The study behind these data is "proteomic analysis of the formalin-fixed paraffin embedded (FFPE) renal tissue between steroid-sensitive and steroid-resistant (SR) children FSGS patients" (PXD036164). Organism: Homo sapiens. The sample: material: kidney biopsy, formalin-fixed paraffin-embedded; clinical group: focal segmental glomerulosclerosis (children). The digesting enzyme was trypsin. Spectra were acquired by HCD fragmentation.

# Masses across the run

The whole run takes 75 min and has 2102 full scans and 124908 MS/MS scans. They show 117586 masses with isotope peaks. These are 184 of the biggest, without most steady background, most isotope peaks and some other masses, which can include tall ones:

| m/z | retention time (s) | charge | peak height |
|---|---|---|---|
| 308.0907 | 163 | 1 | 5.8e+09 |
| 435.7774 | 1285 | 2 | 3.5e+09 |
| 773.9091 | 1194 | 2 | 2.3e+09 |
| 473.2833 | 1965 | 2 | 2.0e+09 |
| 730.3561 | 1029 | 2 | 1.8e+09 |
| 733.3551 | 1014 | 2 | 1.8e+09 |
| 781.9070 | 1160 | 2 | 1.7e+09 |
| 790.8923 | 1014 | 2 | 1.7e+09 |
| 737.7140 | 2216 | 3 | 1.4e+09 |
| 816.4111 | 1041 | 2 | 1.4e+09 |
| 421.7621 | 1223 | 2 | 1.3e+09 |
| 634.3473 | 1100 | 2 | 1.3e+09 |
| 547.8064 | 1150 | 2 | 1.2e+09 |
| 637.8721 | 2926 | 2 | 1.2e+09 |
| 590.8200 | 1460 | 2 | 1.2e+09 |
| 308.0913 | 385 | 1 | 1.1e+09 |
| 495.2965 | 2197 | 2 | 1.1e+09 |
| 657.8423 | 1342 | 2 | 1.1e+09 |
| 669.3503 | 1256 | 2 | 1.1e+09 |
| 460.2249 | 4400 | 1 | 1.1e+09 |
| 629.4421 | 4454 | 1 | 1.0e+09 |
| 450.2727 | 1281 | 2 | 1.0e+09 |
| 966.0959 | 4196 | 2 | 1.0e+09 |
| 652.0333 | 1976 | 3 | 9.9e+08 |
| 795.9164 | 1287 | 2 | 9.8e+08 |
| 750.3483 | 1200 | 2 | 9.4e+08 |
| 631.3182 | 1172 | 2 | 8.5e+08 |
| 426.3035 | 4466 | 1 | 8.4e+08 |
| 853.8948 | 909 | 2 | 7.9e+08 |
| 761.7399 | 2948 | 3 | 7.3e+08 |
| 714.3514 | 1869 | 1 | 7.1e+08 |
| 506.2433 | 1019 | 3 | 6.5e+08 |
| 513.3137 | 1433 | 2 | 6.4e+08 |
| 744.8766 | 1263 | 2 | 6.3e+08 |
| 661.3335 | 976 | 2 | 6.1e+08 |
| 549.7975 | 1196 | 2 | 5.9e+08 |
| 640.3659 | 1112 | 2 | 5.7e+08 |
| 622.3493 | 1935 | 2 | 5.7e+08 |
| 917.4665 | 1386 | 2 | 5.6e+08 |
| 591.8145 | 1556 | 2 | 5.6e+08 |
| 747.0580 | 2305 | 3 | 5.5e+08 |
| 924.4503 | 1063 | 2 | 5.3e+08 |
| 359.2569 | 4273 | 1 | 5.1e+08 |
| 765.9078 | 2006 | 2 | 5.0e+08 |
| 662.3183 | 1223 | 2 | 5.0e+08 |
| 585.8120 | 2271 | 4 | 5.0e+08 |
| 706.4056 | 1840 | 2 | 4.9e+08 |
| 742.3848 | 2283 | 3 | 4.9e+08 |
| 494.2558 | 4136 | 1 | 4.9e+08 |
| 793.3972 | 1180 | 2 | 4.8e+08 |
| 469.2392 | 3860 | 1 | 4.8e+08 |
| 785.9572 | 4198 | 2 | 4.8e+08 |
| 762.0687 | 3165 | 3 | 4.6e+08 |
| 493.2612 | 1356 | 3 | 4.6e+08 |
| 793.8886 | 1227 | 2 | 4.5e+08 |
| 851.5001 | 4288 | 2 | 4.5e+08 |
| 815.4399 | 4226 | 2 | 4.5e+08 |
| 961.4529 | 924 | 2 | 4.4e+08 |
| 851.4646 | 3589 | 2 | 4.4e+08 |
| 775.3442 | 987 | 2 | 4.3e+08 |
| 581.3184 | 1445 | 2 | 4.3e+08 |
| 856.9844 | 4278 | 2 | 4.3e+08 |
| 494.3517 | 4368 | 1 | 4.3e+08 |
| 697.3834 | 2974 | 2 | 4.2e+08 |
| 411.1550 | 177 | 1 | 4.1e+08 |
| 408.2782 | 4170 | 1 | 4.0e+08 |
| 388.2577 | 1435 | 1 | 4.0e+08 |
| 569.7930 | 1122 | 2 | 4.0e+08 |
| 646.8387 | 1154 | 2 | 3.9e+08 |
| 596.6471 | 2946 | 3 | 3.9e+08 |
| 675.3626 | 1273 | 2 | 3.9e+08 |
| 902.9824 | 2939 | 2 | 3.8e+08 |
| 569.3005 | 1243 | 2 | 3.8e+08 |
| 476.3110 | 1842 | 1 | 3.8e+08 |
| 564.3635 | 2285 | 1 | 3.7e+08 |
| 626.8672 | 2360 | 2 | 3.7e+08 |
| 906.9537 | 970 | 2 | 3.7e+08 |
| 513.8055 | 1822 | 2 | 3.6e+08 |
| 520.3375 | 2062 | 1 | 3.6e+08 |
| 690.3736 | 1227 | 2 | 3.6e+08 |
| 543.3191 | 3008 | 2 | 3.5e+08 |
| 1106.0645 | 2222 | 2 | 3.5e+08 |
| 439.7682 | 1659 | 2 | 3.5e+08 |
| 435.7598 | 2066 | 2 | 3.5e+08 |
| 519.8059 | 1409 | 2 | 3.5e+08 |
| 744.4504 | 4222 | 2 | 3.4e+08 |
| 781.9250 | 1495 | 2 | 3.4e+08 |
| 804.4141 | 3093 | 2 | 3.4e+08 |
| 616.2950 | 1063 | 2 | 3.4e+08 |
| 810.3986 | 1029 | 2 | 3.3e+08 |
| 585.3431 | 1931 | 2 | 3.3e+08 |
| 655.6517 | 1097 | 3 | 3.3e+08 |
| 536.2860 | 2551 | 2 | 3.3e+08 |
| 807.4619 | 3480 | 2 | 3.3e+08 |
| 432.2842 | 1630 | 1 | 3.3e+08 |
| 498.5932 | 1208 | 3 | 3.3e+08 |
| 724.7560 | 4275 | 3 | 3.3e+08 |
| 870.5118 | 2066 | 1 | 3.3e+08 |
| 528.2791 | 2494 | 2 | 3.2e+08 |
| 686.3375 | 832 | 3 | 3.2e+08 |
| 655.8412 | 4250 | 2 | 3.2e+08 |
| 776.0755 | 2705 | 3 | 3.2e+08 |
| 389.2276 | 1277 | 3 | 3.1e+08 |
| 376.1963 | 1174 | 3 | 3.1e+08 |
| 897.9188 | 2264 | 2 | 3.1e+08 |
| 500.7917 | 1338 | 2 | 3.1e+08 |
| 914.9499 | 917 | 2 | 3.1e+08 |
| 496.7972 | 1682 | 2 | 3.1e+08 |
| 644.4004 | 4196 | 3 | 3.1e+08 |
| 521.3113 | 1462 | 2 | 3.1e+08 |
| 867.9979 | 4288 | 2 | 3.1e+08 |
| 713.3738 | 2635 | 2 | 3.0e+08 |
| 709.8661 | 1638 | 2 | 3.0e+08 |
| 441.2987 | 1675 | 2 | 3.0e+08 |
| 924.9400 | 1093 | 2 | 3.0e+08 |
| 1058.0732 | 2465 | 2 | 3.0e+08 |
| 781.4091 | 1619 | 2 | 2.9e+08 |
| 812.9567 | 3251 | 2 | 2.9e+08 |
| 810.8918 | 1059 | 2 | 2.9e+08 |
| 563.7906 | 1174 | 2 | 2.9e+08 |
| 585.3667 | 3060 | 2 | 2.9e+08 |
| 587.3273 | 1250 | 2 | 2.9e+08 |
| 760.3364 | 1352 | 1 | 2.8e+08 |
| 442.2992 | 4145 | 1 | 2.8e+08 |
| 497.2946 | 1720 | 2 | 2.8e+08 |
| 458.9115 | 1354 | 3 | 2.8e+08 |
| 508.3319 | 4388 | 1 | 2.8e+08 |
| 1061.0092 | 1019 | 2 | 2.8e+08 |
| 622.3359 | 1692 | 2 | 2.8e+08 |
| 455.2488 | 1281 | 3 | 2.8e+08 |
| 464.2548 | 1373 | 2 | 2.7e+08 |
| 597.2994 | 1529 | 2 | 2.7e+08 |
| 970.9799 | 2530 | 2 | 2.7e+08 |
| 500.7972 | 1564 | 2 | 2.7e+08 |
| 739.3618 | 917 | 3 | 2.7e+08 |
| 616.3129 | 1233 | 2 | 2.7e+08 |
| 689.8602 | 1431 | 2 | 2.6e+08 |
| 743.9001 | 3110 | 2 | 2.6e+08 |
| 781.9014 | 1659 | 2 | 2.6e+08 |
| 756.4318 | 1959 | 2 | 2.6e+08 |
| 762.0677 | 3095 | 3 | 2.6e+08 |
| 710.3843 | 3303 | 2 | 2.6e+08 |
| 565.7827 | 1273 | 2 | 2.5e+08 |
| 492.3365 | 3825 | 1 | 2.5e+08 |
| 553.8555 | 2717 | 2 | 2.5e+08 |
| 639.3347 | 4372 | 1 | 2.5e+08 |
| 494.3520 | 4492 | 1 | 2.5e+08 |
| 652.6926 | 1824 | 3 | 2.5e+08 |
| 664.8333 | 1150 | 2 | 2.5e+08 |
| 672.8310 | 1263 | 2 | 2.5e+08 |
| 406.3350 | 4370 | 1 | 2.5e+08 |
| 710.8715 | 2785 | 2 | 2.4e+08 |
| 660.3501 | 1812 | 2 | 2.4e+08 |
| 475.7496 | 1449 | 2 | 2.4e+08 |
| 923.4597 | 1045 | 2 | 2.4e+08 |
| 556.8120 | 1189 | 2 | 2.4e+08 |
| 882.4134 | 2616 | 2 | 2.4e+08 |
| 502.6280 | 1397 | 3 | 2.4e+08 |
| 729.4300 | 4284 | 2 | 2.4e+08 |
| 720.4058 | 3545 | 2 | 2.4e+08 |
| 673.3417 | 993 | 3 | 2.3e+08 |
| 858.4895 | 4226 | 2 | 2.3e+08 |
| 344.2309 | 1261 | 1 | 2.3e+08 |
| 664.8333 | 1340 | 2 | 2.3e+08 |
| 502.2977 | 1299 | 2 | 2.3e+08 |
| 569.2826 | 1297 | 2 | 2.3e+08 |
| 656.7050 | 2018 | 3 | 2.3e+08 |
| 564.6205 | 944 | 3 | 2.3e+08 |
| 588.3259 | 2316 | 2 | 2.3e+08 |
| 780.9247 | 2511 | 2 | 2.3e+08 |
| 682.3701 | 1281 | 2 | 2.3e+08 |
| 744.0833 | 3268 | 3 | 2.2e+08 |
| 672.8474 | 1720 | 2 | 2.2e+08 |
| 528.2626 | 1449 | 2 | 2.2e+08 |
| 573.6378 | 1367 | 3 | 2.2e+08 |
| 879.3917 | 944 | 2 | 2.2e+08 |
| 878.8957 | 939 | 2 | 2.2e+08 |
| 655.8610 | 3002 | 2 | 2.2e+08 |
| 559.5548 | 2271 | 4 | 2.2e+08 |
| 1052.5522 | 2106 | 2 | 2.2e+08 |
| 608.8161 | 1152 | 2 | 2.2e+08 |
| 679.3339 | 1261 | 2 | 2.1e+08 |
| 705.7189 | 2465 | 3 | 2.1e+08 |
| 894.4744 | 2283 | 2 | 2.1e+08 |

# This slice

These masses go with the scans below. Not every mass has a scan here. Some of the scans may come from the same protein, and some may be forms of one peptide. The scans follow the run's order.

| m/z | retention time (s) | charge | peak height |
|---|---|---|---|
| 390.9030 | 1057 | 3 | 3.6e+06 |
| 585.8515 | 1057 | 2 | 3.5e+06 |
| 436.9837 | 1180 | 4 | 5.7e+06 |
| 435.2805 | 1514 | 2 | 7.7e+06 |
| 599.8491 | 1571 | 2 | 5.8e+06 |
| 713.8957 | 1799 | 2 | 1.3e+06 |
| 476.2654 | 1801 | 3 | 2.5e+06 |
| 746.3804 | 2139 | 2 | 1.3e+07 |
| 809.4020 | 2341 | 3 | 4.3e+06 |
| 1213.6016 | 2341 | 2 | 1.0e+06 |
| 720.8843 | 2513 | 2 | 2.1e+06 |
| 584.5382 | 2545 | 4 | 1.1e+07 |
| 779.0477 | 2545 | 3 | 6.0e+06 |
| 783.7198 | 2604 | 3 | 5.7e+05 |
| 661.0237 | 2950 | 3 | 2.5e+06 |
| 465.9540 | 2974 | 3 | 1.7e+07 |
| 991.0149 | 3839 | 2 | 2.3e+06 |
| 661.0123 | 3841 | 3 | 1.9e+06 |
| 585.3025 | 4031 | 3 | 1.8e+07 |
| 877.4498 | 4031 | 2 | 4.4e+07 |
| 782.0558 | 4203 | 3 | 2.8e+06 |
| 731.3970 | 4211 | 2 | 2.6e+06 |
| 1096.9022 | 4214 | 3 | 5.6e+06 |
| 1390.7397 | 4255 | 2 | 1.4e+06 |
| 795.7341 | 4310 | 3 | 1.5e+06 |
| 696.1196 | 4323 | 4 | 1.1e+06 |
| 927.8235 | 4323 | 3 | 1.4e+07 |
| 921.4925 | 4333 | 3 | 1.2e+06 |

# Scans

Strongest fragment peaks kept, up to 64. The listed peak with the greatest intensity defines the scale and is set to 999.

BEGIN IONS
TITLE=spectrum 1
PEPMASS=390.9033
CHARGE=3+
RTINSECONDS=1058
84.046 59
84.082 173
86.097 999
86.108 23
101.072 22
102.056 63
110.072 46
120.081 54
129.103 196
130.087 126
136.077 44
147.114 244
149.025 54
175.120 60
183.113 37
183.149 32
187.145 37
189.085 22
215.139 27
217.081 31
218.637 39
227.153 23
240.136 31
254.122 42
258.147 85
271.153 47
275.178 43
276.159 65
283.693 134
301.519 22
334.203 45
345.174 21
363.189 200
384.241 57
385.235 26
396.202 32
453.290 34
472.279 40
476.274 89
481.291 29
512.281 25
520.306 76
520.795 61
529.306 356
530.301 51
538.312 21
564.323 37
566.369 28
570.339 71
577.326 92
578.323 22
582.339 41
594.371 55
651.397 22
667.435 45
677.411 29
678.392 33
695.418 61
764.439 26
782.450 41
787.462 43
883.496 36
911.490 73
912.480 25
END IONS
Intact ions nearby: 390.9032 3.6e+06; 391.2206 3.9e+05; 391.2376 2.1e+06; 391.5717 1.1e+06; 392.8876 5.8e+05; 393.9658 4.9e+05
Peak labels:
m/z 84.046: E-H2O immonium
m/z 84.082: K-NH3 immonium
m/z 86.097: L/I immonium
m/z 102.056: E immonium
m/z 129.103: y1-H2O
m/z 130.087: y1-NH3
m/z 147.114: y1
m/z 187.145: int. LT-CO
m/z 215.139: int. LT
m/z 217.081: int. SE
m/z 258.147: y2-H2O
m/z 271.153: int. NR
m/z 276.159: y2
m/z 345.174: y3-H2O
m/z 363.189: y3
m/z 384.241: b3
m/z 385.235: y7-H2O++
m/z 472.279: y8++
m/z 476.274: y4
m/z 481.291: b4
m/z 520.306: y9-H2O++
m/z 520.795: y9-NH3++
m/z 529.306: y9++
m/z 577.326: y5
m/z 594.371: b5
m/z 677.411: b6-H2O
m/z 678.392: b6-NH3
m/z 695.418: b6
m/z 787.462: y7
Leading candidate: LNRPLTLSEK
Estimated probability: 99%
Source protein: Aconitate hydratase, mitochondrial (ACO2, Q99798)

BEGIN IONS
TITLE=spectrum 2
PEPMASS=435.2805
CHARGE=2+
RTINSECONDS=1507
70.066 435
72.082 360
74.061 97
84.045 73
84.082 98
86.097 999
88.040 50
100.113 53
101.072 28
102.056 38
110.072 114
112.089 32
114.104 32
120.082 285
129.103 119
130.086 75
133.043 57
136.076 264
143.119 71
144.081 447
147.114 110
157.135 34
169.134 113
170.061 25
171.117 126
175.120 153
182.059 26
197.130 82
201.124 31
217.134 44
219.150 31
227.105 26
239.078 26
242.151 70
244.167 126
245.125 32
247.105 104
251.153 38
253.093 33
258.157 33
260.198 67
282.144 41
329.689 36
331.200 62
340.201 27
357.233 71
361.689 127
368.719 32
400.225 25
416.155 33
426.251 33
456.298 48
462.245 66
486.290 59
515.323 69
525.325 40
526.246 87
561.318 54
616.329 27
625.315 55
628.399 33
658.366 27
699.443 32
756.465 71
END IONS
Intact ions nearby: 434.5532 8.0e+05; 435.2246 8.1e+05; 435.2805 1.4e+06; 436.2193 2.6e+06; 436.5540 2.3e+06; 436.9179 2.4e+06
Peak labels:
m/z 70.066: P immonium
m/z 84.082: K-NH3 immonium
m/z 86.097: L/I immonium
m/z 129.103: y1-H2O
m/z 130.086: y1-NH3
m/z 143.119: a2
m/z 147.114: y1
m/z 242.151: b3
m/z 244.167: y2
m/z 331.200: y3
m/z 515.323: y5
m/z 699.443: y7
m/z 756.465: y8
Leading candidate: LGALALSPK
Estimated probability: 99%
Source protein: Cadherin-16 (CDH16, O75309)

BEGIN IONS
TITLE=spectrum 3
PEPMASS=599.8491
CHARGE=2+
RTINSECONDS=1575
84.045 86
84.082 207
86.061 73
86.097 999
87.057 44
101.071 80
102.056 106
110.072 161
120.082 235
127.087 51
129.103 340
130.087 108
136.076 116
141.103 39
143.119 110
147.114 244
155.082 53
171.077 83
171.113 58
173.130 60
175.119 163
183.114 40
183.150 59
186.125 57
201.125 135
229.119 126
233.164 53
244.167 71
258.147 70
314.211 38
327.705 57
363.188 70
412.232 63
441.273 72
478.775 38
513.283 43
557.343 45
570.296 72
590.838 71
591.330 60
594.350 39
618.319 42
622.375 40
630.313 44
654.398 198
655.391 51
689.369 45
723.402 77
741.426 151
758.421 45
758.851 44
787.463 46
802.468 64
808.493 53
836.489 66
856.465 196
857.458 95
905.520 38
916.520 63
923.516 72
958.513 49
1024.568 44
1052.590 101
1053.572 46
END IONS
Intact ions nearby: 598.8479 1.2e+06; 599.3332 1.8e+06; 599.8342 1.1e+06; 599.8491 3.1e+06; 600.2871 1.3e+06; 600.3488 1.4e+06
Relative to scan 1, the neutral mass is about 28.00 Da heavier. The peaks in common include that scan's y1, y3 and y7. Moved by the same mass: scan 1's b3 to 412.232, b5 to 622.375, b6 to 723.402.
Peak labels:
m/z 84.045: E-H2O immonium
m/z 84.082: K-NH3 immonium
m/z 86.097: L/I immonium
m/z 87.057: N immonium
m/z 102.056: E immonium
m/z 129.103: y1-H2O
m/z 130.087: y1-NH3
m/z 147.114: y1
m/z 258.147: y2-H2O
m/z 363.188: y3
m/z 412.232: b3
m/z 590.838: prec-H2O++
m/z 591.330: prec-NH3++
m/z 622.375: b5
m/z 723.402: b6
m/z 787.463: y7
m/z 836.489: b7
m/z 905.520: b8-H2O
m/z 923.516: b8
m/z 1052.590: b9
Leading candidate: [+27.9949]-LNRPLTLSEK
Estimated probability: 75%
Close rivals: anything else, probability 25%
Source protein: Aconitate hydratase, mitochondrial (ACO2, Q99798), if the peptide is right

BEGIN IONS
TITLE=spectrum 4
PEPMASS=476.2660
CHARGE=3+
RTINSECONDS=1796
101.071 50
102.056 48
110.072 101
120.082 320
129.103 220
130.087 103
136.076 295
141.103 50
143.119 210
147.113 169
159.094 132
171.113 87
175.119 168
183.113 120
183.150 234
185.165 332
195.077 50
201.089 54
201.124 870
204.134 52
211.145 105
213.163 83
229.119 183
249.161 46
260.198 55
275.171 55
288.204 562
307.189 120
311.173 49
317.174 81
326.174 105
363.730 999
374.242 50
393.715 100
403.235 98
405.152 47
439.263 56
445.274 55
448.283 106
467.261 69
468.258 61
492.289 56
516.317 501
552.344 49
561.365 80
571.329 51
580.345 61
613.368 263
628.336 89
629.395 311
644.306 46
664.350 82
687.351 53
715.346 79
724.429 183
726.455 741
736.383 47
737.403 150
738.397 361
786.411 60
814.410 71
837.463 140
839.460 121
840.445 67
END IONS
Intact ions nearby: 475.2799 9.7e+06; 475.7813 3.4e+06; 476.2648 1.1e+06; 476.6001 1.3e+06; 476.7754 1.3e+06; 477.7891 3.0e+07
Peak labels:
m/z 102.056: E immonium
m/z 143.119: a2
m/z 159.094: W immonium
m/z 171.113: b2
m/z 175.119: y1
m/z 288.204: y2
m/z 307.189: y5++
m/z 326.174: int. PLD
m/z 403.235: y3
m/z 516.317: y4
m/z 613.368: y5
m/z 628.336: b6
m/z 664.350: y11++
m/z 786.411: a7
m/z 814.410: b7
Leading candidate: VAEK[+14.0157]EGWPLDIR
Estimated probability: 55%
Close rivals: VAEKE[+14.0157]GWPLDIR, probability 20%; VAE[+14.0157]KEGWPLDIR, probability 15%
The peaks do not settle the modification site.
Source protein: Aconitate hydratase, mitochondrial (ACO2, Q99798)

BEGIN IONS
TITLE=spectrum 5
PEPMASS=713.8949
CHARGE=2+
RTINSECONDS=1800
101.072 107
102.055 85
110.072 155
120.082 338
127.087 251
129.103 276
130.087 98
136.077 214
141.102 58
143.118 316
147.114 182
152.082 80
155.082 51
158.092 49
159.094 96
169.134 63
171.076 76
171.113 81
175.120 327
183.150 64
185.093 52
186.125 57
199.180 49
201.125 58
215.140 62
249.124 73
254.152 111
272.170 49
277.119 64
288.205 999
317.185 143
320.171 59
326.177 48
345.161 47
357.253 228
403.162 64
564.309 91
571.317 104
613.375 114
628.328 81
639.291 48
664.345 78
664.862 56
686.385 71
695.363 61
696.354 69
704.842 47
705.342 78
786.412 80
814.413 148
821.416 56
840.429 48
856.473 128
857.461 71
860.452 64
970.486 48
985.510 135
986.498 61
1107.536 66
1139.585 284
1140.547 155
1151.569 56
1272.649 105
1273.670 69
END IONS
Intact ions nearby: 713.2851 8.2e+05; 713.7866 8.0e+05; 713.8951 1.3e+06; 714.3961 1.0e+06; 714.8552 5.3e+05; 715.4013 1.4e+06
Peak labels:
m/z 102.055: E immonium
m/z 143.118: a2
m/z 158.092: y1-NH3
m/z 159.094: W immonium
m/z 171.113: b2
m/z 175.120: y1
m/z 288.205: y2
m/z 564.309: y9++
m/z 571.317: b5
m/z 613.375: y5
m/z 628.328: b6
m/z 664.345: y11++
m/z 814.413: b7
m/z 856.473: y7
m/z 985.510: y8
m/z 1139.585: b10
Leading candidate: VAEK[+14.0157]EGWPLDIR
Estimated probability: 85%
Close rivals: VAE[+14.0157]KEGWPLDIR, probability 5%
The peaks do not settle the modification site.
Source protein: Aconitate hydratase, mitochondrial (ACO2, Q99798)

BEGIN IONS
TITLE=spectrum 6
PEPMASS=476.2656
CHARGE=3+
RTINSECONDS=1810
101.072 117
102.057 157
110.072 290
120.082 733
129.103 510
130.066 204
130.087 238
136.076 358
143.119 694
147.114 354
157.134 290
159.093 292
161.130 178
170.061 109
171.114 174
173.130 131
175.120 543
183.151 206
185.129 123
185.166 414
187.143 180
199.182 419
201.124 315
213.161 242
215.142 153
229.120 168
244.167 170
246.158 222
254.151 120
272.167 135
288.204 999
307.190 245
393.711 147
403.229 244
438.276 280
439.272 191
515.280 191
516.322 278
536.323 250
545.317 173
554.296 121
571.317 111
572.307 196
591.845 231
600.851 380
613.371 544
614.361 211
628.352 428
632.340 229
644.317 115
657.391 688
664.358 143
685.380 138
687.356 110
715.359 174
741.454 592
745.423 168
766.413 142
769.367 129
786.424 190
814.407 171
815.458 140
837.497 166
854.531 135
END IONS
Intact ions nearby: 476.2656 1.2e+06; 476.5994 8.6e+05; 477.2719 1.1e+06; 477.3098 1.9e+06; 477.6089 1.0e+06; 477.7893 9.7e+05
Same neutral mass as scan 5, at another charge and at about the same time. Shared peaks include scan 5's b2, b5, b7, y1, y2, y5 and y11++.
Peak labels:
m/z 102.057: E immonium
m/z 143.119: a2
m/z 159.093: W immonium
m/z 171.114: b2
m/z 175.120: y1
m/z 288.204: y2
m/z 307.190: y5++
m/z 403.229: y3
m/z 516.322: y4
m/z 571.317: b5
m/z 613.371: y5
m/z 664.358: y11++
m/z 786.424: a7
m/z 814.407: b7
Leading candidate: VAEK[+14.0157]EGWPLDIR
Estimated probability: 55%
Close rivals: VAEKE[+14.0157]GWPLDIR, probability 20%; VAE[+14.0157]KEGWPLDIR, probability 15%
The peaks do not settle the modification site.
Source protein: Aconitate hydratase, mitochondrial (ACO2, Q99798)

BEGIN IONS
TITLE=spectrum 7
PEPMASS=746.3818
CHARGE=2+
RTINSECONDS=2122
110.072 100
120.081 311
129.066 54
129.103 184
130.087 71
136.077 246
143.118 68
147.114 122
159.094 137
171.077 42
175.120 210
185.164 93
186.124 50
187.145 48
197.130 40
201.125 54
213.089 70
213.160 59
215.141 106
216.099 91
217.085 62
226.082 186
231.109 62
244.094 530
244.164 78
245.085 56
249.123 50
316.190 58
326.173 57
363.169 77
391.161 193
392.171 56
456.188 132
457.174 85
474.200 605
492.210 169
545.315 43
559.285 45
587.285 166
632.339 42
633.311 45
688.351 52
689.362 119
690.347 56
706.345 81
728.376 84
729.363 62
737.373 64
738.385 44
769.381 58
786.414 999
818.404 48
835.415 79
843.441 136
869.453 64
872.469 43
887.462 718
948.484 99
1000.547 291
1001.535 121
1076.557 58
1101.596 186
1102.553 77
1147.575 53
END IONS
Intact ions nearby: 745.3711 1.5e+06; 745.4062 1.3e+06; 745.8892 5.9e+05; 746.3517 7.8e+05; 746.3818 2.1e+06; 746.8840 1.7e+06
Peak labels:
m/z 120.081: F immonium
m/z 175.120: y1
m/z 187.145: int. TI-CO
m/z 197.130: int. TI-H2O
m/z 215.141: int. TI
m/z 216.099: a2
m/z 217.085: int. SE
m/z 226.082: b2-H2O
m/z 244.094: b2
m/z 249.123: int. FT
m/z 316.190: int. TIT
m/z 363.169: a3
m/z 391.161: b3
m/z 474.200: b4-H2O
m/z 492.210: b4
m/z 587.285: b5-H2O
m/z 632.339: y5
m/z 689.362: y6
m/z 706.345: b6
m/z 737.373: prec-H2O++
m/z 769.381: y7-NH3
m/z 786.414: y7
m/z 869.453: y8-H2O
m/z 887.462: y8
m/z 1000.547: y9
m/z 1101.596: y10
Leading candidate: [+27.9949]-SQFTITPGSEQIR
Estimated probability: 90%
Source protein: Aconitate hydratase, mitochondrial (ACO2, Q99798)

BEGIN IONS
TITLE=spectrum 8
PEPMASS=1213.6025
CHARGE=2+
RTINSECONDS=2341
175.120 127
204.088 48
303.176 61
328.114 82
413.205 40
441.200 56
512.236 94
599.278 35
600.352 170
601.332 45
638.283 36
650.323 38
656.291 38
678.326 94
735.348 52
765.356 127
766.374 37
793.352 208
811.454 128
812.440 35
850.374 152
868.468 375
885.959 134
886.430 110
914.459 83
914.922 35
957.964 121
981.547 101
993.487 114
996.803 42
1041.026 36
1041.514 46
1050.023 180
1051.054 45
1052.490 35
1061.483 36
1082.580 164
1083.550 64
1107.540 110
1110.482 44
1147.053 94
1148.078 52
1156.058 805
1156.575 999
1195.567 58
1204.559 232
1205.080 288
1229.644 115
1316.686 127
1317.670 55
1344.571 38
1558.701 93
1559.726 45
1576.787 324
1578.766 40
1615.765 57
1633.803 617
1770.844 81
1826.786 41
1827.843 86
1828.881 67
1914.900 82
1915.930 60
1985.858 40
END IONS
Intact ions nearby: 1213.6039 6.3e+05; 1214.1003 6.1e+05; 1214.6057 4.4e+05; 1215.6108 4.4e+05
Peak labels:
m/z 175.120: y1
m/z 303.176: y2
m/z 328.114: b3
m/z 413.205: a4
m/z 441.200: b4
m/z 512.236: b5
m/z 599.278: b6
m/z 600.352: y5
m/z 638.283: b7-H2O
m/z 656.291: b7
m/z 765.356: a8
m/z 793.352: b8
m/z 811.454: y7
m/z 850.374: b9
m/z 868.468: y8
m/z 885.959: y16++
m/z 914.459: y17++
m/z 957.964: y18++
m/z 981.547: y9
m/z 993.487: y19++
m/z 1041.026: y20-H2O++
m/z 1041.514: y20-NH3++
m/z 1050.023: y20++
m/z 1082.580: y10
m/z 1107.540: y21++
m/z 1110.482: b11
m/z 1147.053: y22-H2O++
m/z 1156.058: y22++
m/z 1205.080: prec-NH3++
m/z 1229.644: y11
m/z 1316.686: y12
m/z 1344.571: b13
m/z 1558.701: b15
m/z 1576.787: y14
m/z 1615.765: b16
m/z 1633.803: y15
Leading candidate: DPDLASGHGPYSFTLGPNPTVQR
Estimated probability: 99%
Source protein: Cadherin-16 (CDH16, O75309)

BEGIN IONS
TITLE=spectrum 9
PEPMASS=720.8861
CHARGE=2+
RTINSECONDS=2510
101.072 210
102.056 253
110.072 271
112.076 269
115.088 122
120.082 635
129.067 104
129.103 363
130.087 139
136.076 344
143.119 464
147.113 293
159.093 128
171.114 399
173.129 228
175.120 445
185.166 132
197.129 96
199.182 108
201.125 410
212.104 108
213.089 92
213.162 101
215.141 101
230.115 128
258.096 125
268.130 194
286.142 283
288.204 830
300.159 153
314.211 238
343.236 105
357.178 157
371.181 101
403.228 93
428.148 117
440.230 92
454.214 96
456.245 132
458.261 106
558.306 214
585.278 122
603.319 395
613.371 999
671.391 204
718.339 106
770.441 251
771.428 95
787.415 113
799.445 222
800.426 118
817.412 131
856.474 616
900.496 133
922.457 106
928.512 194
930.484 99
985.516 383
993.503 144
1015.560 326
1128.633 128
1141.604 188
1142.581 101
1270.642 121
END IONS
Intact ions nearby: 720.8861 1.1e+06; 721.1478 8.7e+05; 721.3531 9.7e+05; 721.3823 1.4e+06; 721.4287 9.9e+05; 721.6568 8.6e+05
Relative to scan 5, the neutral mass is about 13.98 Da heavier. The peaks in common include scan 5's b2, y1, y2, y5, y7 and y8.
Peak labels:
m/z 102.056: E immonium
m/z 143.119: a2
m/z 159.093: W immonium
m/z 171.114: b2
m/z 175.120: y1
m/z 288.204: y2
m/z 300.159: b3
m/z 357.178: int. AEK[+27.9949]
m/z 403.228: y3
m/z 454.214: b8-H2O++
m/z 456.245: b4
m/z 585.278: b5
m/z 613.371: y5
m/z 799.445: y6
m/z 856.474: y7
m/z 985.516: y8
m/z 1141.604: y9
m/z 1270.642: y10
Leading candidate: VAEK[+27.9949]EGWPLDIR
Estimated probability: 90%
Source protein: Aconitate hydratase, mitochondrial (ACO2, Q99798)

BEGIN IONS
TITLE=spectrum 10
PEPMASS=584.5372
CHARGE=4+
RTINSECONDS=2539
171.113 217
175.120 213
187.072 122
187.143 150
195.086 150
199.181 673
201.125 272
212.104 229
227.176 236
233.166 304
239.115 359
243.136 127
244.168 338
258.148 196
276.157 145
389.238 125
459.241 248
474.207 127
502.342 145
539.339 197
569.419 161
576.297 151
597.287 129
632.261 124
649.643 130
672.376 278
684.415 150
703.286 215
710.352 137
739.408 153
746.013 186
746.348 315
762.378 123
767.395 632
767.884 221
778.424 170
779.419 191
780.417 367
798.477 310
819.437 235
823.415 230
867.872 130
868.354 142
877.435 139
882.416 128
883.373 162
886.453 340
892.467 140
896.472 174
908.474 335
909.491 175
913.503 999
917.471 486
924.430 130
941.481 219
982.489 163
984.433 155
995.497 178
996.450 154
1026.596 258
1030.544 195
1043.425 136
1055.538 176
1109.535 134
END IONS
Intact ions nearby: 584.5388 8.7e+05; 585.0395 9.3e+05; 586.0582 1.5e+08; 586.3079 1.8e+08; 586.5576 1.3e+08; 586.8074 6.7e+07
Peak labels:
m/z 171.113: b2
m/z 258.148: y2-H2O
m/z 276.157: y2
m/z 389.238: y3
m/z 459.241: y7++
m/z 649.643: y15+++
m/z 710.352: y11-NH3++
m/z 746.013: y18+++
m/z 746.348: y18+++ isotope
m/z 767.395: y12++
m/z 780.417: y6
m/z 917.471: y7
m/z 1030.544: y8
m/z 1109.535: y18-H2O++
Leading candidate: VAMSHFEPNEYIHYDLLEK
Estimated probability: 99%
Source protein: Aconitate hydratase, mitochondrial (ACO2, Q99798)

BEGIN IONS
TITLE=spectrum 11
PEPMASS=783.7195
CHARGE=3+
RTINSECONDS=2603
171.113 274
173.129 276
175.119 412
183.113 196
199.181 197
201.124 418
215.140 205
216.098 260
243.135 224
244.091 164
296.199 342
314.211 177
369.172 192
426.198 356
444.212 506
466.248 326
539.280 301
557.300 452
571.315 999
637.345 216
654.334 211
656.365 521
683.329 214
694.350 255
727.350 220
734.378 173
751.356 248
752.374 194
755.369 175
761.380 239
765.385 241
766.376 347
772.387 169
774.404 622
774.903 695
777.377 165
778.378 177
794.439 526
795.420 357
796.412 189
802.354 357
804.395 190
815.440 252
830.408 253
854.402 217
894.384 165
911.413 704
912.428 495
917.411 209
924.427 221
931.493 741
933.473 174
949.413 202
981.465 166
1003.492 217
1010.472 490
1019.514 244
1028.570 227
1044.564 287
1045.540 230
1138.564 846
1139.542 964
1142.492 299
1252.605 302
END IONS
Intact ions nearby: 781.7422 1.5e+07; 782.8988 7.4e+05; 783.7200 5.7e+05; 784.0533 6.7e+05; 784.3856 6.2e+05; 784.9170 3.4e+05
Peak labels:
m/z 171.113: b2
m/z 466.248: y7++
m/z 683.329: y16+++
m/z 765.385: y12-H2O++
m/z 774.404: y12++
m/z 774.903: y12++ isotope
m/z 794.439: y6
m/z 802.354: b7
m/z 830.408: y13-NH3++
m/z 917.411: b15++
m/z 931.493: y7
m/z 1044.564: y8
m/z 1142.492: b10
Leading candidate: VAMSHFEPNEYIHYDLLE[+14.0157]K
Estimated probability: 20%
Close rivals: VAMSHFEPNEYIHYD[+14.0157]LLEK, probability 10%; VAMSHFEPNEYIHYDLLEK[+14.0157], probability 5%; anything else, probability 65%
The peaks do not settle the modification site.
Source protein: Aconitate hydratase, mitochondrial (ACO2, Q99798), if the peptide is right

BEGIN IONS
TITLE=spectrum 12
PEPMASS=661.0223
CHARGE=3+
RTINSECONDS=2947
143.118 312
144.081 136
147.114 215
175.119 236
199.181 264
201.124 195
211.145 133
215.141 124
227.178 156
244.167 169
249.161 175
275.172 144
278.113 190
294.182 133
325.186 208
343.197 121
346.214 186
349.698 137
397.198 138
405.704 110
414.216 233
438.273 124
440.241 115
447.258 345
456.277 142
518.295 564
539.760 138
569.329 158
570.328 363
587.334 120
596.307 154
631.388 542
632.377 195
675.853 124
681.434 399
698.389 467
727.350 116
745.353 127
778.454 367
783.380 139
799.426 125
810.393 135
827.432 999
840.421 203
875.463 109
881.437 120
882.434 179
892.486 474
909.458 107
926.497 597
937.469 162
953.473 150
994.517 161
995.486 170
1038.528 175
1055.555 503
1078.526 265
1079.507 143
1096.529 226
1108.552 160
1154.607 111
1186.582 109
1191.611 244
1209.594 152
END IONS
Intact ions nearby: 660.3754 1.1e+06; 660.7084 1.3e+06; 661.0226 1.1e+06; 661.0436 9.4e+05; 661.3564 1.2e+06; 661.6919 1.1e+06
Peak labels: no assignments
Leading candidate: unassigned

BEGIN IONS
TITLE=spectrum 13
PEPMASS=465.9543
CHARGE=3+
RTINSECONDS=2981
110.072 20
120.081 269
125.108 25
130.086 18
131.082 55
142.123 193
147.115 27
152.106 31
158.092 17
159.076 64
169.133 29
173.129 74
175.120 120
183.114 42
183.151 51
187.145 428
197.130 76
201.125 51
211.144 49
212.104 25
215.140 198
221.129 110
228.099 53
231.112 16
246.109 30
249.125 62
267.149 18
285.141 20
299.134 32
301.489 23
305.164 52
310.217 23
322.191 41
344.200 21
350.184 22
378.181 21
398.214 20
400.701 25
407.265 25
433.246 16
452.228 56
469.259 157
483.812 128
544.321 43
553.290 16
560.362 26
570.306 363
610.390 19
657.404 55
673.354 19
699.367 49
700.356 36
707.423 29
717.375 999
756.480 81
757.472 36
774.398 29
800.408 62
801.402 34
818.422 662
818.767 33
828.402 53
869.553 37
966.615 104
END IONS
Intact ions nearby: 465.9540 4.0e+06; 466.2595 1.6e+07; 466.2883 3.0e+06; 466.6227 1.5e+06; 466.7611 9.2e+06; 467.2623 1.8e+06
Peak labels:
m/z 110.072: H immonium
m/z 120.081: F immonium
m/z 130.086: y1-NH3
m/z 147.115: y1
m/z 173.129: a2
m/z 183.114: b2-H2O
m/z 201.125: b2
m/z 407.265: y3
m/z 483.812: y8++
m/z 544.321: y4
m/z 657.404: y5
m/z 756.480: y6
m/z 869.553: y7
m/z 966.615: y8
Leading candidate: LSASAPLVIHFLK
Estimated probability: 99%
Source protein: Cadherin-16 (CDH16, O75309)

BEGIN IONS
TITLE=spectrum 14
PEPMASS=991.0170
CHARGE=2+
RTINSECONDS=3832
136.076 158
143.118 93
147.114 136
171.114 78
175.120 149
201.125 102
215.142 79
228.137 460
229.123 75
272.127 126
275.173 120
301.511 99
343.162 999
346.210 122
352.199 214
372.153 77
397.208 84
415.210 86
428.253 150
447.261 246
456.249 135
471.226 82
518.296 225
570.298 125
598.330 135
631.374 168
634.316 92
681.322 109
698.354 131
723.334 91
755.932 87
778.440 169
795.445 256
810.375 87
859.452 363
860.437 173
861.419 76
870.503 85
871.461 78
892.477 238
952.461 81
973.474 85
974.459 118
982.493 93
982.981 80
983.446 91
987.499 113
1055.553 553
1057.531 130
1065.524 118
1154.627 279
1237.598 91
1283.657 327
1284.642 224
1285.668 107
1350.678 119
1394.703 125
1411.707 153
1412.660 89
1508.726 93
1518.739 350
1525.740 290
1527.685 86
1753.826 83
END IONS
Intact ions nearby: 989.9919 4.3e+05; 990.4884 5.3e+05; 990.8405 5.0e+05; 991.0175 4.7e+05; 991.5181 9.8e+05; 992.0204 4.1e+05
Peak labels:
m/z 136.076: Y immonium
m/z 147.114: y1
m/z 201.125: y2-NH3
m/z 228.137: b2
m/z 272.127: int. K[+27.9949]D
m/z 275.173: y3
m/z 343.162: b3
m/z 346.210: y4
m/z 372.153: int. NQE
m/z 428.253: a4
m/z 447.261: y5
m/z 456.249: b4
m/z 518.296: y6
m/z 570.298: b5
m/z 631.374: y7
m/z 681.322: b6-NH3
m/z 698.354: b6
m/z 778.440: y8
m/z 810.375: b7-NH3
m/z 892.477: y9
m/z 982.493: prec-NH3++
m/z 1055.553: y10
m/z 1154.627: y11
m/z 1283.657: y12
m/z 1394.703: y13-NH3
m/z 1411.707: y13
m/z 1508.726: y14-NH3
m/z 1525.740: y14
Leading candidate: AK[+27.9949]DINQEVYNFLATAGAK
Estimated probability: 85%
Close rivals: anything else, probability 15%
Source protein: Aconitate hydratase, mitochondrial (ACO2, Q99798)

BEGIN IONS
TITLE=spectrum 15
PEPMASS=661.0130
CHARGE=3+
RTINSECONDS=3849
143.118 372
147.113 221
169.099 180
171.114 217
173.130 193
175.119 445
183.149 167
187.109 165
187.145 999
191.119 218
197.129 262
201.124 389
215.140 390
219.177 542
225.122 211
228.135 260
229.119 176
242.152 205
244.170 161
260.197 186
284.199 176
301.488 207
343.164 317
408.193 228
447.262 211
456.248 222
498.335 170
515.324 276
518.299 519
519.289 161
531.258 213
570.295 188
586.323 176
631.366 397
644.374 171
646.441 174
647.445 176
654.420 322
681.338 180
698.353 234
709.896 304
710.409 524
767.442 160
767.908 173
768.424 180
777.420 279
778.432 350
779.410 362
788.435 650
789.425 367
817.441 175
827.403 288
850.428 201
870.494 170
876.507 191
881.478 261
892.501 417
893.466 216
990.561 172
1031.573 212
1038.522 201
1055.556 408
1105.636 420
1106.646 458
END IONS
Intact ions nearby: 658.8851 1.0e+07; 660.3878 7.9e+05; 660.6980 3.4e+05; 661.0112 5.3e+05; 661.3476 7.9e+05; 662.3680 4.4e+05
Same neutral mass as scan 14, in a different charge state and at about the same time. A modification may sit on another residue here, which would move the fragments between the two sites. Shared peaks include scan 14's b5, b6, y1, y5, y6, y7, y8 and y10.
Peak labels:
m/z 147.113: y1
m/z 201.124: y2-NH3
m/z 228.135: b2
m/z 343.164: b3
m/z 447.262: y5
m/z 456.248: b4
m/z 518.299: y6
m/z 570.295: b5
m/z 631.366: y7
m/z 681.338: b6-NH3
m/z 698.353: b6
m/z 778.432: y8
m/z 827.403: b7
m/z 892.501: y9
m/z 1038.522: y10-NH3
m/z 1055.556: y10
Leading candidate: [+27.9949]-AKDINQEVYNFLATAGAK
Estimated probability: 60%
Close rivals: AK[+27.9949]DINQEVYNFLATAGAK, probability 30%
The peaks do not settle the modification site.
Source protein: Aconitate hydratase, mitochondrial (ACO2, Q99798)

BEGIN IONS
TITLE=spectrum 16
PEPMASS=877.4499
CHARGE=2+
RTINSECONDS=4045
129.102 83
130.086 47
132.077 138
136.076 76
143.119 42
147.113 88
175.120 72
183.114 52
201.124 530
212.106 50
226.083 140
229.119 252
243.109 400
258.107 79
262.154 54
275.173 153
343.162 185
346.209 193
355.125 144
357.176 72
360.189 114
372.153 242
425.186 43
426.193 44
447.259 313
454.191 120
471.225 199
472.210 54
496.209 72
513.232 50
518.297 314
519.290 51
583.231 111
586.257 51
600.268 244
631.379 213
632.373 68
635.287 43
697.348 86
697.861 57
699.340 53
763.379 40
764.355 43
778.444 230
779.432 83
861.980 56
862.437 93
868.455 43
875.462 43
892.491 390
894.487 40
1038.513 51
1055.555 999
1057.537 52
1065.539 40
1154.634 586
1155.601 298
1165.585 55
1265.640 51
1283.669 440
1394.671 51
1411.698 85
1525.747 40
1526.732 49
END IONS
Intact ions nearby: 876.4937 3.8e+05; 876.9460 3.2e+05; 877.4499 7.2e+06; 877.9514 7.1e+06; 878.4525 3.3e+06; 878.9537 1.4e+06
Relative to scan 14, this peptide measures about 227.13 Da lighter. The peaks in common include scan 14's y6, y7, y8, y9, y10, y11, y12 and y14. Moved by the same mass: that scan's b4 to 229.119 (b2 here), b5 to 343.162 (b3 here), b6 to 471.225 (b4 here).
Peak labels:
m/z 129.102: y1-H2O
m/z 130.086: y1-NH3
m/z 136.076: Y immonium
m/z 147.113: y1
m/z 201.124: a2
m/z 229.119: b2
m/z 243.109: int. NQ
m/z 258.107: int. QE
m/z 275.173: y3
m/z 343.162: b3
m/z 346.209: y4
m/z 357.176: int. QEV
m/z 372.153: int. NQE
m/z 425.186: int. YNF
m/z 447.259: y5
m/z 454.191: b4-NH3
m/z 471.225: b4
m/z 518.297: y6
m/z 583.231: b5-NH3
m/z 600.268: b5
m/z 631.379: y7
m/z 697.348: y13-H2O++
m/z 697.861: y13-NH3++
m/z 699.340: b6
m/z 763.379: y14++
m/z 778.444: y8
m/z 875.462: y9-NH3
m/z 892.491: y9
m/z 1038.513: y10-NH3
m/z 1055.555: y10
m/z 1154.634: y11
m/z 1265.640: y12-H2O
m/z 1283.669: y12
m/z 1525.747: y14
Leading candidate: DINQEVYNFLATAGAK
Estimated probability: 99%
Source protein: Aconitate hydratase, mitochondrial (ACO2, Q99798)

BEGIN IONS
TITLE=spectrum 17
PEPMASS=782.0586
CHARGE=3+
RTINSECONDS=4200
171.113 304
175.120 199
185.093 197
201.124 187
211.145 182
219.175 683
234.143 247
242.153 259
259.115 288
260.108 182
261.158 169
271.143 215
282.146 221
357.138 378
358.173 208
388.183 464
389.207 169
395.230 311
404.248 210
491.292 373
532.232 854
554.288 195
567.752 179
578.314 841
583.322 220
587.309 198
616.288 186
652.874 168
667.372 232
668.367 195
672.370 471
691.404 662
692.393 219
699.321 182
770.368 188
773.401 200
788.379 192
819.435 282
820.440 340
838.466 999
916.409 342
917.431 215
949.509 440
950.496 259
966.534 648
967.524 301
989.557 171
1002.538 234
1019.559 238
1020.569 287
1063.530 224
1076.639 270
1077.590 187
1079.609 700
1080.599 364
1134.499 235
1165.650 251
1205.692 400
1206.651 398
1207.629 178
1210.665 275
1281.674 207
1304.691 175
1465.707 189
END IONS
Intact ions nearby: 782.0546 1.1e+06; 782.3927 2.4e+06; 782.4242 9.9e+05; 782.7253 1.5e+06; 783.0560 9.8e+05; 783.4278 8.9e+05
Peak labels:
m/z 171.113: b2
m/z 234.143: y2
m/z 404.248: y4
m/z 491.292: y5
m/z 578.314: y6
m/z 616.288: b6
m/z 691.404: y7
m/z 699.321: b7-H2O
m/z 770.368: y14-NH3++
m/z 838.466: y8
m/z 916.409: b9
m/z 949.509: y9-NH3
m/z 966.534: y9
m/z 1079.609: y10
m/z 1134.499: b11
m/z 1210.665: y11
m/z 1281.674: y12
Leading candidate: VAMQDATAQM[+15.9949]AMLQFISSGLSK
Estimated probability: 98%
Source protein: Aconitate hydratase, mitochondrial (ACO2, Q99798)

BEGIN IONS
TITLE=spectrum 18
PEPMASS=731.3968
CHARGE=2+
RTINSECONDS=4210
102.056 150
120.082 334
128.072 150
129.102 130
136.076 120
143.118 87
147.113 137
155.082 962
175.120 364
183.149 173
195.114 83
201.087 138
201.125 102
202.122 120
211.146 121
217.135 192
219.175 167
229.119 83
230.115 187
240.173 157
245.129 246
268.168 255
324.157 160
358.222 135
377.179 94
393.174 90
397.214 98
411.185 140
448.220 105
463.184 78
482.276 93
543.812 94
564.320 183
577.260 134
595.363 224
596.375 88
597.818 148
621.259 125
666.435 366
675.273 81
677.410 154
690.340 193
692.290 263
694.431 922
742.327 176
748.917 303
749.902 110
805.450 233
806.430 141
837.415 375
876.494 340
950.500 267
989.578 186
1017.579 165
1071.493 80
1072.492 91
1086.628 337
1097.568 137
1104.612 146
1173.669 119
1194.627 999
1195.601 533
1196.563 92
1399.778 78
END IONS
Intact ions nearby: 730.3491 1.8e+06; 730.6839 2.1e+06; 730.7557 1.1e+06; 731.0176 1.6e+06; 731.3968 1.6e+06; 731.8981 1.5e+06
Peak labels:
m/z 102.056: E immonium
m/z 120.082: F immonium
m/z 155.082: b2
m/z 175.120: y1
m/z 240.173: a3
m/z 268.168: b3
m/z 377.179: y3
m/z 448.220: y4
m/z 577.260: y5
m/z 597.818: y10++
m/z 690.340: y6
m/z 837.415: y7
m/z 950.500: y8
m/z 1097.568: y9
m/z 1194.627: y10
Leading candidate: PGIPFLFLEASDR
Estimated probability: 99%
Source protein: Cadherin-16 (CDH16, O75309)

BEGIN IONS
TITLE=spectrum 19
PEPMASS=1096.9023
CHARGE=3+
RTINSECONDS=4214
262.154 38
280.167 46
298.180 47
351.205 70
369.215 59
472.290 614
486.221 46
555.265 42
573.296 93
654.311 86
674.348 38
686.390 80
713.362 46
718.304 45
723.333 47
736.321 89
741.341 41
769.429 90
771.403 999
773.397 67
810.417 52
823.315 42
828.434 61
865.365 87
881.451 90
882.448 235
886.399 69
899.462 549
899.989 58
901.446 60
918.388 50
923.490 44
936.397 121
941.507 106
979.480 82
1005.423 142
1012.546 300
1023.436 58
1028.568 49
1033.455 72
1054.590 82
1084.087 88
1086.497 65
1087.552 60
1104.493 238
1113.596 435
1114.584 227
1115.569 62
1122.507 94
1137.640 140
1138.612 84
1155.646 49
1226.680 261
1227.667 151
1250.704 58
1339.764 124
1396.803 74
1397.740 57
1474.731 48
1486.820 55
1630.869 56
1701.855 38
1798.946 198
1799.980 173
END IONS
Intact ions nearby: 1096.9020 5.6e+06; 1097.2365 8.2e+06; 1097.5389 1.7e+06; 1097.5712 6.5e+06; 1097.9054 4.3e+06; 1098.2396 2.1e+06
Peak labels:
m/z 262.154: y2
m/z 280.167: int. PIS-H2O
m/z 298.180: int. PIS
m/z 369.215: int. PISA
m/z 472.290: y4
m/z 486.221: b4
m/z 674.348: y6
m/z 718.304: b6-H2O
m/z 736.321: b6
m/z 771.403: y7
m/z 865.365: b7
m/z 881.451: y8-H2O
m/z 882.448: y8-NH3
m/z 899.462: y8
m/z 899.989: y17++
m/z 918.388: b8-H2O
m/z 936.397: b8
m/z 1005.423: b9-H2O
m/z 1012.546: y9
m/z 1023.436: b9
m/z 1084.087: y21++
m/z 1104.493: b10-H2O
m/z 1113.596: y10
m/z 1122.507: b10
m/z 1226.680: y11
m/z 1339.764: y12
m/z 1486.820: y13
m/z 1630.869: y15
Leading candidate: LDQESYEASVPISAPAGSFLLTIQPSDPISR
Estimated probability: 99%
Source protein: Cadherin-16 (CDH16, O75309)

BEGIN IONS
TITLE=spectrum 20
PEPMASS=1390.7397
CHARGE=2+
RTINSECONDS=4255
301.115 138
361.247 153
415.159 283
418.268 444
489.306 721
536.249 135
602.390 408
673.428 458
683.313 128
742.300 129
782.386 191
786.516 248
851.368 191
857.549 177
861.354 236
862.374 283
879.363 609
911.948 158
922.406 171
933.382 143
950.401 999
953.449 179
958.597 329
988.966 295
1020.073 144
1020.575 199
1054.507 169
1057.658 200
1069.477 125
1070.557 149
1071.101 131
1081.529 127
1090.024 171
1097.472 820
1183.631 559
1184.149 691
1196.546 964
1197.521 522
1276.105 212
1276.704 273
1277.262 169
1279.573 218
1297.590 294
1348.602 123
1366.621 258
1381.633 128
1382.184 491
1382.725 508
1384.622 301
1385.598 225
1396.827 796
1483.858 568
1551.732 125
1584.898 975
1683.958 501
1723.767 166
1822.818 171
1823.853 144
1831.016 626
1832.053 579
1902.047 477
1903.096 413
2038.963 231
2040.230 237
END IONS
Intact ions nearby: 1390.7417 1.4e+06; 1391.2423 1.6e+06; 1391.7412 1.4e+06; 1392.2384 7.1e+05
Peak labels:
m/z 301.115: b3
m/z 361.247: y3
m/z 415.159: b4
m/z 418.268: y4
m/z 489.306: y5
m/z 536.249: int. PETHA
m/z 602.390: y6
m/z 673.428: y7
m/z 683.313: int. PETHAF
m/z 742.300: b7
m/z 786.516: y8
m/z 851.368: a8
m/z 857.549: y9
m/z 861.354: b8-H2O
m/z 879.363: b8
m/z 911.948: b17++
m/z 922.406: a9
m/z 933.382: b9-NH3
m/z 950.401: b9
m/z 953.449: b18-H2O++
m/z 958.597: y10
m/z 988.966: b19-H2O++
m/z 1020.073: y20++
m/z 1020.575: y20++ isotope
m/z 1054.507: b20++
m/z 1057.658: y11
m/z 1069.477: a10
m/z 1081.529: b21-NH3++
m/z 1090.024: b21++
m/z 1097.472: b10
m/z 1183.631: y23++
m/z 1196.546: b11
m/z 1279.573: b12-H2O
m/z 1297.590: b12
m/z 1366.621: b13-H2O
m/z 1384.622: b13
m/z 1396.827: y14
m/z 1483.858: y15
m/z 1584.898: y16
m/z 1683.958: y17
m/z 1723.767: b16
Leading candidate: NDANPETHAFVTSPEIVTALAIAGTLK
Estimated probability: 99%
Source protein: Aconitate hydratase, mitochondrial (ACO2, Q99798)

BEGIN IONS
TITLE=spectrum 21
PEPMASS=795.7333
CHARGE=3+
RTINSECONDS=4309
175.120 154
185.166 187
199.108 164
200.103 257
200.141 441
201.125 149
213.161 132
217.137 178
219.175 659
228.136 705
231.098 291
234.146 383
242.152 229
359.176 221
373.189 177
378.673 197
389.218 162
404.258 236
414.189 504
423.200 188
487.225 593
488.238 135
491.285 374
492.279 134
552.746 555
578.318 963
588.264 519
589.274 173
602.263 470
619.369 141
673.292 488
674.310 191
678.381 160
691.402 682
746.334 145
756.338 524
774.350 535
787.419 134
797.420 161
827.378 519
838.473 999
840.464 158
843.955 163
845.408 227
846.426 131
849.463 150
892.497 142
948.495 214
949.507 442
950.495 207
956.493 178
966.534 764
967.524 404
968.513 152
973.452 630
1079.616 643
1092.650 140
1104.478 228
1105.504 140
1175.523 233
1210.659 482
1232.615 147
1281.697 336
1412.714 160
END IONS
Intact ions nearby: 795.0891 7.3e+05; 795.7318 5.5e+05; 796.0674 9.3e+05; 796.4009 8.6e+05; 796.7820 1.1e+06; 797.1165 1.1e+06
Against scan 17, this peptide measures about 41.02 Da heavier. The peaks in common include that scan's y5, y6, y7, y8, y9, y10, y11 and y12. Moved by the same mass: scan 17's b11 to 1175.523.
Peak labels:
m/z 200.103: int. AQ
m/z 200.141: a2
m/z 201.125: int. IS
m/z 228.136: b2
m/z 234.146: y2
m/z 242.152: int. LQ
m/z 359.176: b3
m/z 389.218: int. LQF
m/z 404.258: y4
m/z 491.285: y5
m/z 578.318: y6
m/z 602.263: b5
m/z 691.402: y7
m/z 756.338: b7-H2O
m/z 774.350: b7
m/z 797.420: y15-H2O++
m/z 827.378: b8-H2O
m/z 838.473: y8
m/z 949.507: y9-NH3
m/z 966.534: y9
m/z 973.452: b9
m/z 1079.616: y10
m/z 1104.478: b10
m/z 1175.523: b11
m/z 1210.659: y11
m/z 1281.697: y12
Leading candidate: [+57.0215]-VAMQDATAQMAMLQFISSGLSK
Estimated probability: 55%
Close rivals: anything else, probability 45%
Source protein: Aconitate hydratase, mitochondrial (ACO2, Q99798), if the peptide is right

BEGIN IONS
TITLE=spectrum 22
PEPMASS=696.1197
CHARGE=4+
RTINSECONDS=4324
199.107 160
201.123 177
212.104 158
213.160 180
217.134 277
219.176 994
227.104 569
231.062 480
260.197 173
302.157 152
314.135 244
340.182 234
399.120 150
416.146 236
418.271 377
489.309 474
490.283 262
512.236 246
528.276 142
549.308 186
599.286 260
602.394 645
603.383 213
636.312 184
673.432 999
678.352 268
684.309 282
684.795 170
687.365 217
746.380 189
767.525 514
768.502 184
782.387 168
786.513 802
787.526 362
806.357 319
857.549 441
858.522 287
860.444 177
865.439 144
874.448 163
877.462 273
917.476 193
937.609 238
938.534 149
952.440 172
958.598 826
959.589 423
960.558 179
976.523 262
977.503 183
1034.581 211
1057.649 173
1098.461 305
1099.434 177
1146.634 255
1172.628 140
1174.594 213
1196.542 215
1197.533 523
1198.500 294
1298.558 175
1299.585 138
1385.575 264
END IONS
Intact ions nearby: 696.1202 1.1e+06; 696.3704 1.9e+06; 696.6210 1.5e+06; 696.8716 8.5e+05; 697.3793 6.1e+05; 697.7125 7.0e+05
Compared with scan 20, this peptide measures about 0.98 Da heavier. Shared peaks include that scan's y4, y5, y6, y7, y8, y9, y10 and y11. Shifted by that mass: that scan's b4 to 416.146, b10 to 1098.461, b11 to 1197.533, b12 to 1298.558.
Peak labels:
m/z 199.107: int. PE-CO
m/z 201.123: y4-NH3++
m/z 212.104: int. NP
m/z 213.160: int. IV
m/z 227.104: int. PE
m/z 231.062: b2
m/z 260.197: y2
m/z 314.135: int. SPE
m/z 399.120: b4-NH3
m/z 416.146: b4
m/z 418.271: y4
m/z 489.309: y5
m/z 602.394: y6
m/z 673.432: y7
m/z 684.309: b13-H2O++
m/z 684.795: b13-NH3++
m/z 768.502: y8-H2O
m/z 786.513: y8
m/z 806.357: b15++
m/z 857.549: y9
m/z 958.598: y10
m/z 1057.649: y11
m/z 1098.461: b10
m/z 1197.533: b11
m/z 1298.558: b12
m/z 1385.575: b13
Leading candidate: N[+0.9840]DANPETHAFVTSPEIVTALAIAGTLK
Estimated probability: 95%
Source protein: Aconitate hydratase, mitochondrial (ACO2, Q99798)

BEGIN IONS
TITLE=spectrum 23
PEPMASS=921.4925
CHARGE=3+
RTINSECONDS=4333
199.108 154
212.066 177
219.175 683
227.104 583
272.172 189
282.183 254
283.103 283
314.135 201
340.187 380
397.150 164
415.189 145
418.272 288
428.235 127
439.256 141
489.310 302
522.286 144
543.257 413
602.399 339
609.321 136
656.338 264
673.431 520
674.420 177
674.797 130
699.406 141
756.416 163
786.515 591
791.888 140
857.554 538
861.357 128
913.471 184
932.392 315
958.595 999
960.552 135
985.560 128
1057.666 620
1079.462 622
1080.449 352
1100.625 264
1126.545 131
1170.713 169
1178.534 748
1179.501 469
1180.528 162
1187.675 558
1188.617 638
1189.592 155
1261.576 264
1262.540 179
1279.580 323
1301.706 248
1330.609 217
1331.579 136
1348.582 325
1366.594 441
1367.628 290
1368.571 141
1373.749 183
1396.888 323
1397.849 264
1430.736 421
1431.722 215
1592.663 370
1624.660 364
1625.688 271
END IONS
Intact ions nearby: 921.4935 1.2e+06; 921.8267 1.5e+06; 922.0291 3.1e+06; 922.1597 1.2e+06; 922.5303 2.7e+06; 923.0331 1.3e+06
Against scan 20, the neutral mass is about 18.01 Da lighter. The peaks in common include scan 20's y4, y5, y6, y7, y8, y9, y10 and y11. Shifted by that mass: that scan's b3 to 283.103, b4 to 397.150, b8 to 861.357, b9 to 932.392, b10 to 1079.462.
Peak labels:
m/z 199.108: int. PE-CO
m/z 212.066: b2
m/z 227.104: int. PE
m/z 283.103: b3
m/z 314.135: int. SPE
m/z 340.187: int. PEI
m/z 397.150: b4
m/z 415.189: int. TSPE
m/z 418.272: y4
m/z 439.256: int. PEIV
m/z 489.310: y5
m/z 602.399: y6
m/z 673.431: y7
m/z 674.797: b13-H2O++
m/z 786.515: y8
m/z 857.554: y9
m/z 861.357: b8
m/z 932.392: b9
m/z 958.595: y10
m/z 1057.666: y11
m/z 1079.462: b10
m/z 1178.534: b11
m/z 1261.576: b12-H2O
m/z 1262.540: b12-NH3
m/z 1279.580: b12
Leading candidate: ND[-18.0106]ANPETHAFVTSPEIVTALAIAGTLK
Estimated probability: 85%
Close rivals: anything else, probability 15%
Source protein: Aconitate hydratase, mitochondrial (ACO2, Q99798)

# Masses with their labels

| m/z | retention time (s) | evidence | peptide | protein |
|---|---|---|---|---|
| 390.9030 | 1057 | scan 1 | LNRPLTLSEK | ACO2 |
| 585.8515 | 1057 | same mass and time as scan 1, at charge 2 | LNRPLTLSEK | ACO2 |
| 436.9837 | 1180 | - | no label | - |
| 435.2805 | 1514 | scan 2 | LGALALSPK | CDH16 |
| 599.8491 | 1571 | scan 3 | [+27.9949]-LNRPLTLSEK (uncertain) | ACO2, if the peptide is right |
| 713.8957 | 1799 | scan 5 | VAEK[+14.0157]EGWPLDIR (site uncertain) | ACO2 |
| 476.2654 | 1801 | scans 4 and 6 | VAEK[+14.0157]EGWPLDIR (site uncertain) | ACO2 |
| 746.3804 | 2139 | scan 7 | [+27.9949]-SQFTITPGSEQIR | ACO2 |
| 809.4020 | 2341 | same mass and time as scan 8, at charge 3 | DPDLASGHGPYSFTLGPNPTVQR | CDH16 |
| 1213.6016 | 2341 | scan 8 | DPDLASGHGPYSFTLGPNPTVQR | CDH16 |
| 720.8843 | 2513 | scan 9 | VAEK[+27.9949]EGWPLDIR | ACO2 |
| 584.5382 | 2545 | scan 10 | VAMSHFEPNEYIHYDLLEK | ACO2 |
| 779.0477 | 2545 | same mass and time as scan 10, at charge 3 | VAMSHFEPNEYIHYDLLEK | ACO2 |
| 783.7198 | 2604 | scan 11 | VAMSHFEPNEYIHYDLLE[+14.0157]K (only a guess) | ACO2, if the peptide is right |
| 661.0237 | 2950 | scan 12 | no label | - |
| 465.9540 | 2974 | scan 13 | LSASAPLVIHFLK | CDH16 |
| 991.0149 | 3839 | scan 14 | AK[+27.9949]DINQEVYNFLATAGAK | ACO2 |
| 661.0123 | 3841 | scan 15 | [+27.9949]-AKDINQEVYNFLATAGAK (site uncertain) | ACO2 |
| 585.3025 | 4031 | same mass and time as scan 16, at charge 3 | DINQEVYNFLATAGAK | ACO2 |
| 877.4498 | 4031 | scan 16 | DINQEVYNFLATAGAK | ACO2 |
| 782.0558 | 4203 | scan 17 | VAMQDATAQM[+15.9949]AMLQFISSGLSK | ACO2 |
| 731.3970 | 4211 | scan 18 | PGIPFLFLEASDR | CDH16 |
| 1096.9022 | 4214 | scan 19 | LDQESYEASVPISAPAGSFLLTIQPSDPISR | CDH16 |
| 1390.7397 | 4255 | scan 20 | NDANPETHAFVTSPEIVTALAIAGTLK | ACO2 |
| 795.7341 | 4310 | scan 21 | [+57.0215]-VAMQDATAQMAMLQFISSGLSK (uncertain) | ACO2, if the peptide is right |
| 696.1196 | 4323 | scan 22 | N[+0.9840]DANPETHAFVTSPEIVTALAIAGTLK | ACO2 |
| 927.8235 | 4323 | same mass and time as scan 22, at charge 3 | N[+0.9840]DANPETHAFVTSPEIVTALAIAGTLK | ACO2 |
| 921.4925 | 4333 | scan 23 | ND[-18.0106]ANPETHAFVTSPEIVTALAIAGTLK | ACO2 |

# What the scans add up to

- Scans 1, 4, 5, 6, 7, 9, 10, 14, 15, 16, 17, 20, 22 and 23: 8 peptides of Aconitate hydratase, mitochondrial (ACO2, Q99798). These scans cover residues 32-50, 59-68, 96-117, 143-160, 367-378, 412-424 and 480-506 of its 780 residues. Scans 3, 11 and 21 may belong here too.
- Scans 2, 8, 13, 18 and 19: 5 peptides of Cadherin-16 (CDH16, O75309). These scans cover residues 141-153, 186-194, 564-594, 646-658 and 692-714 of its 829 residues.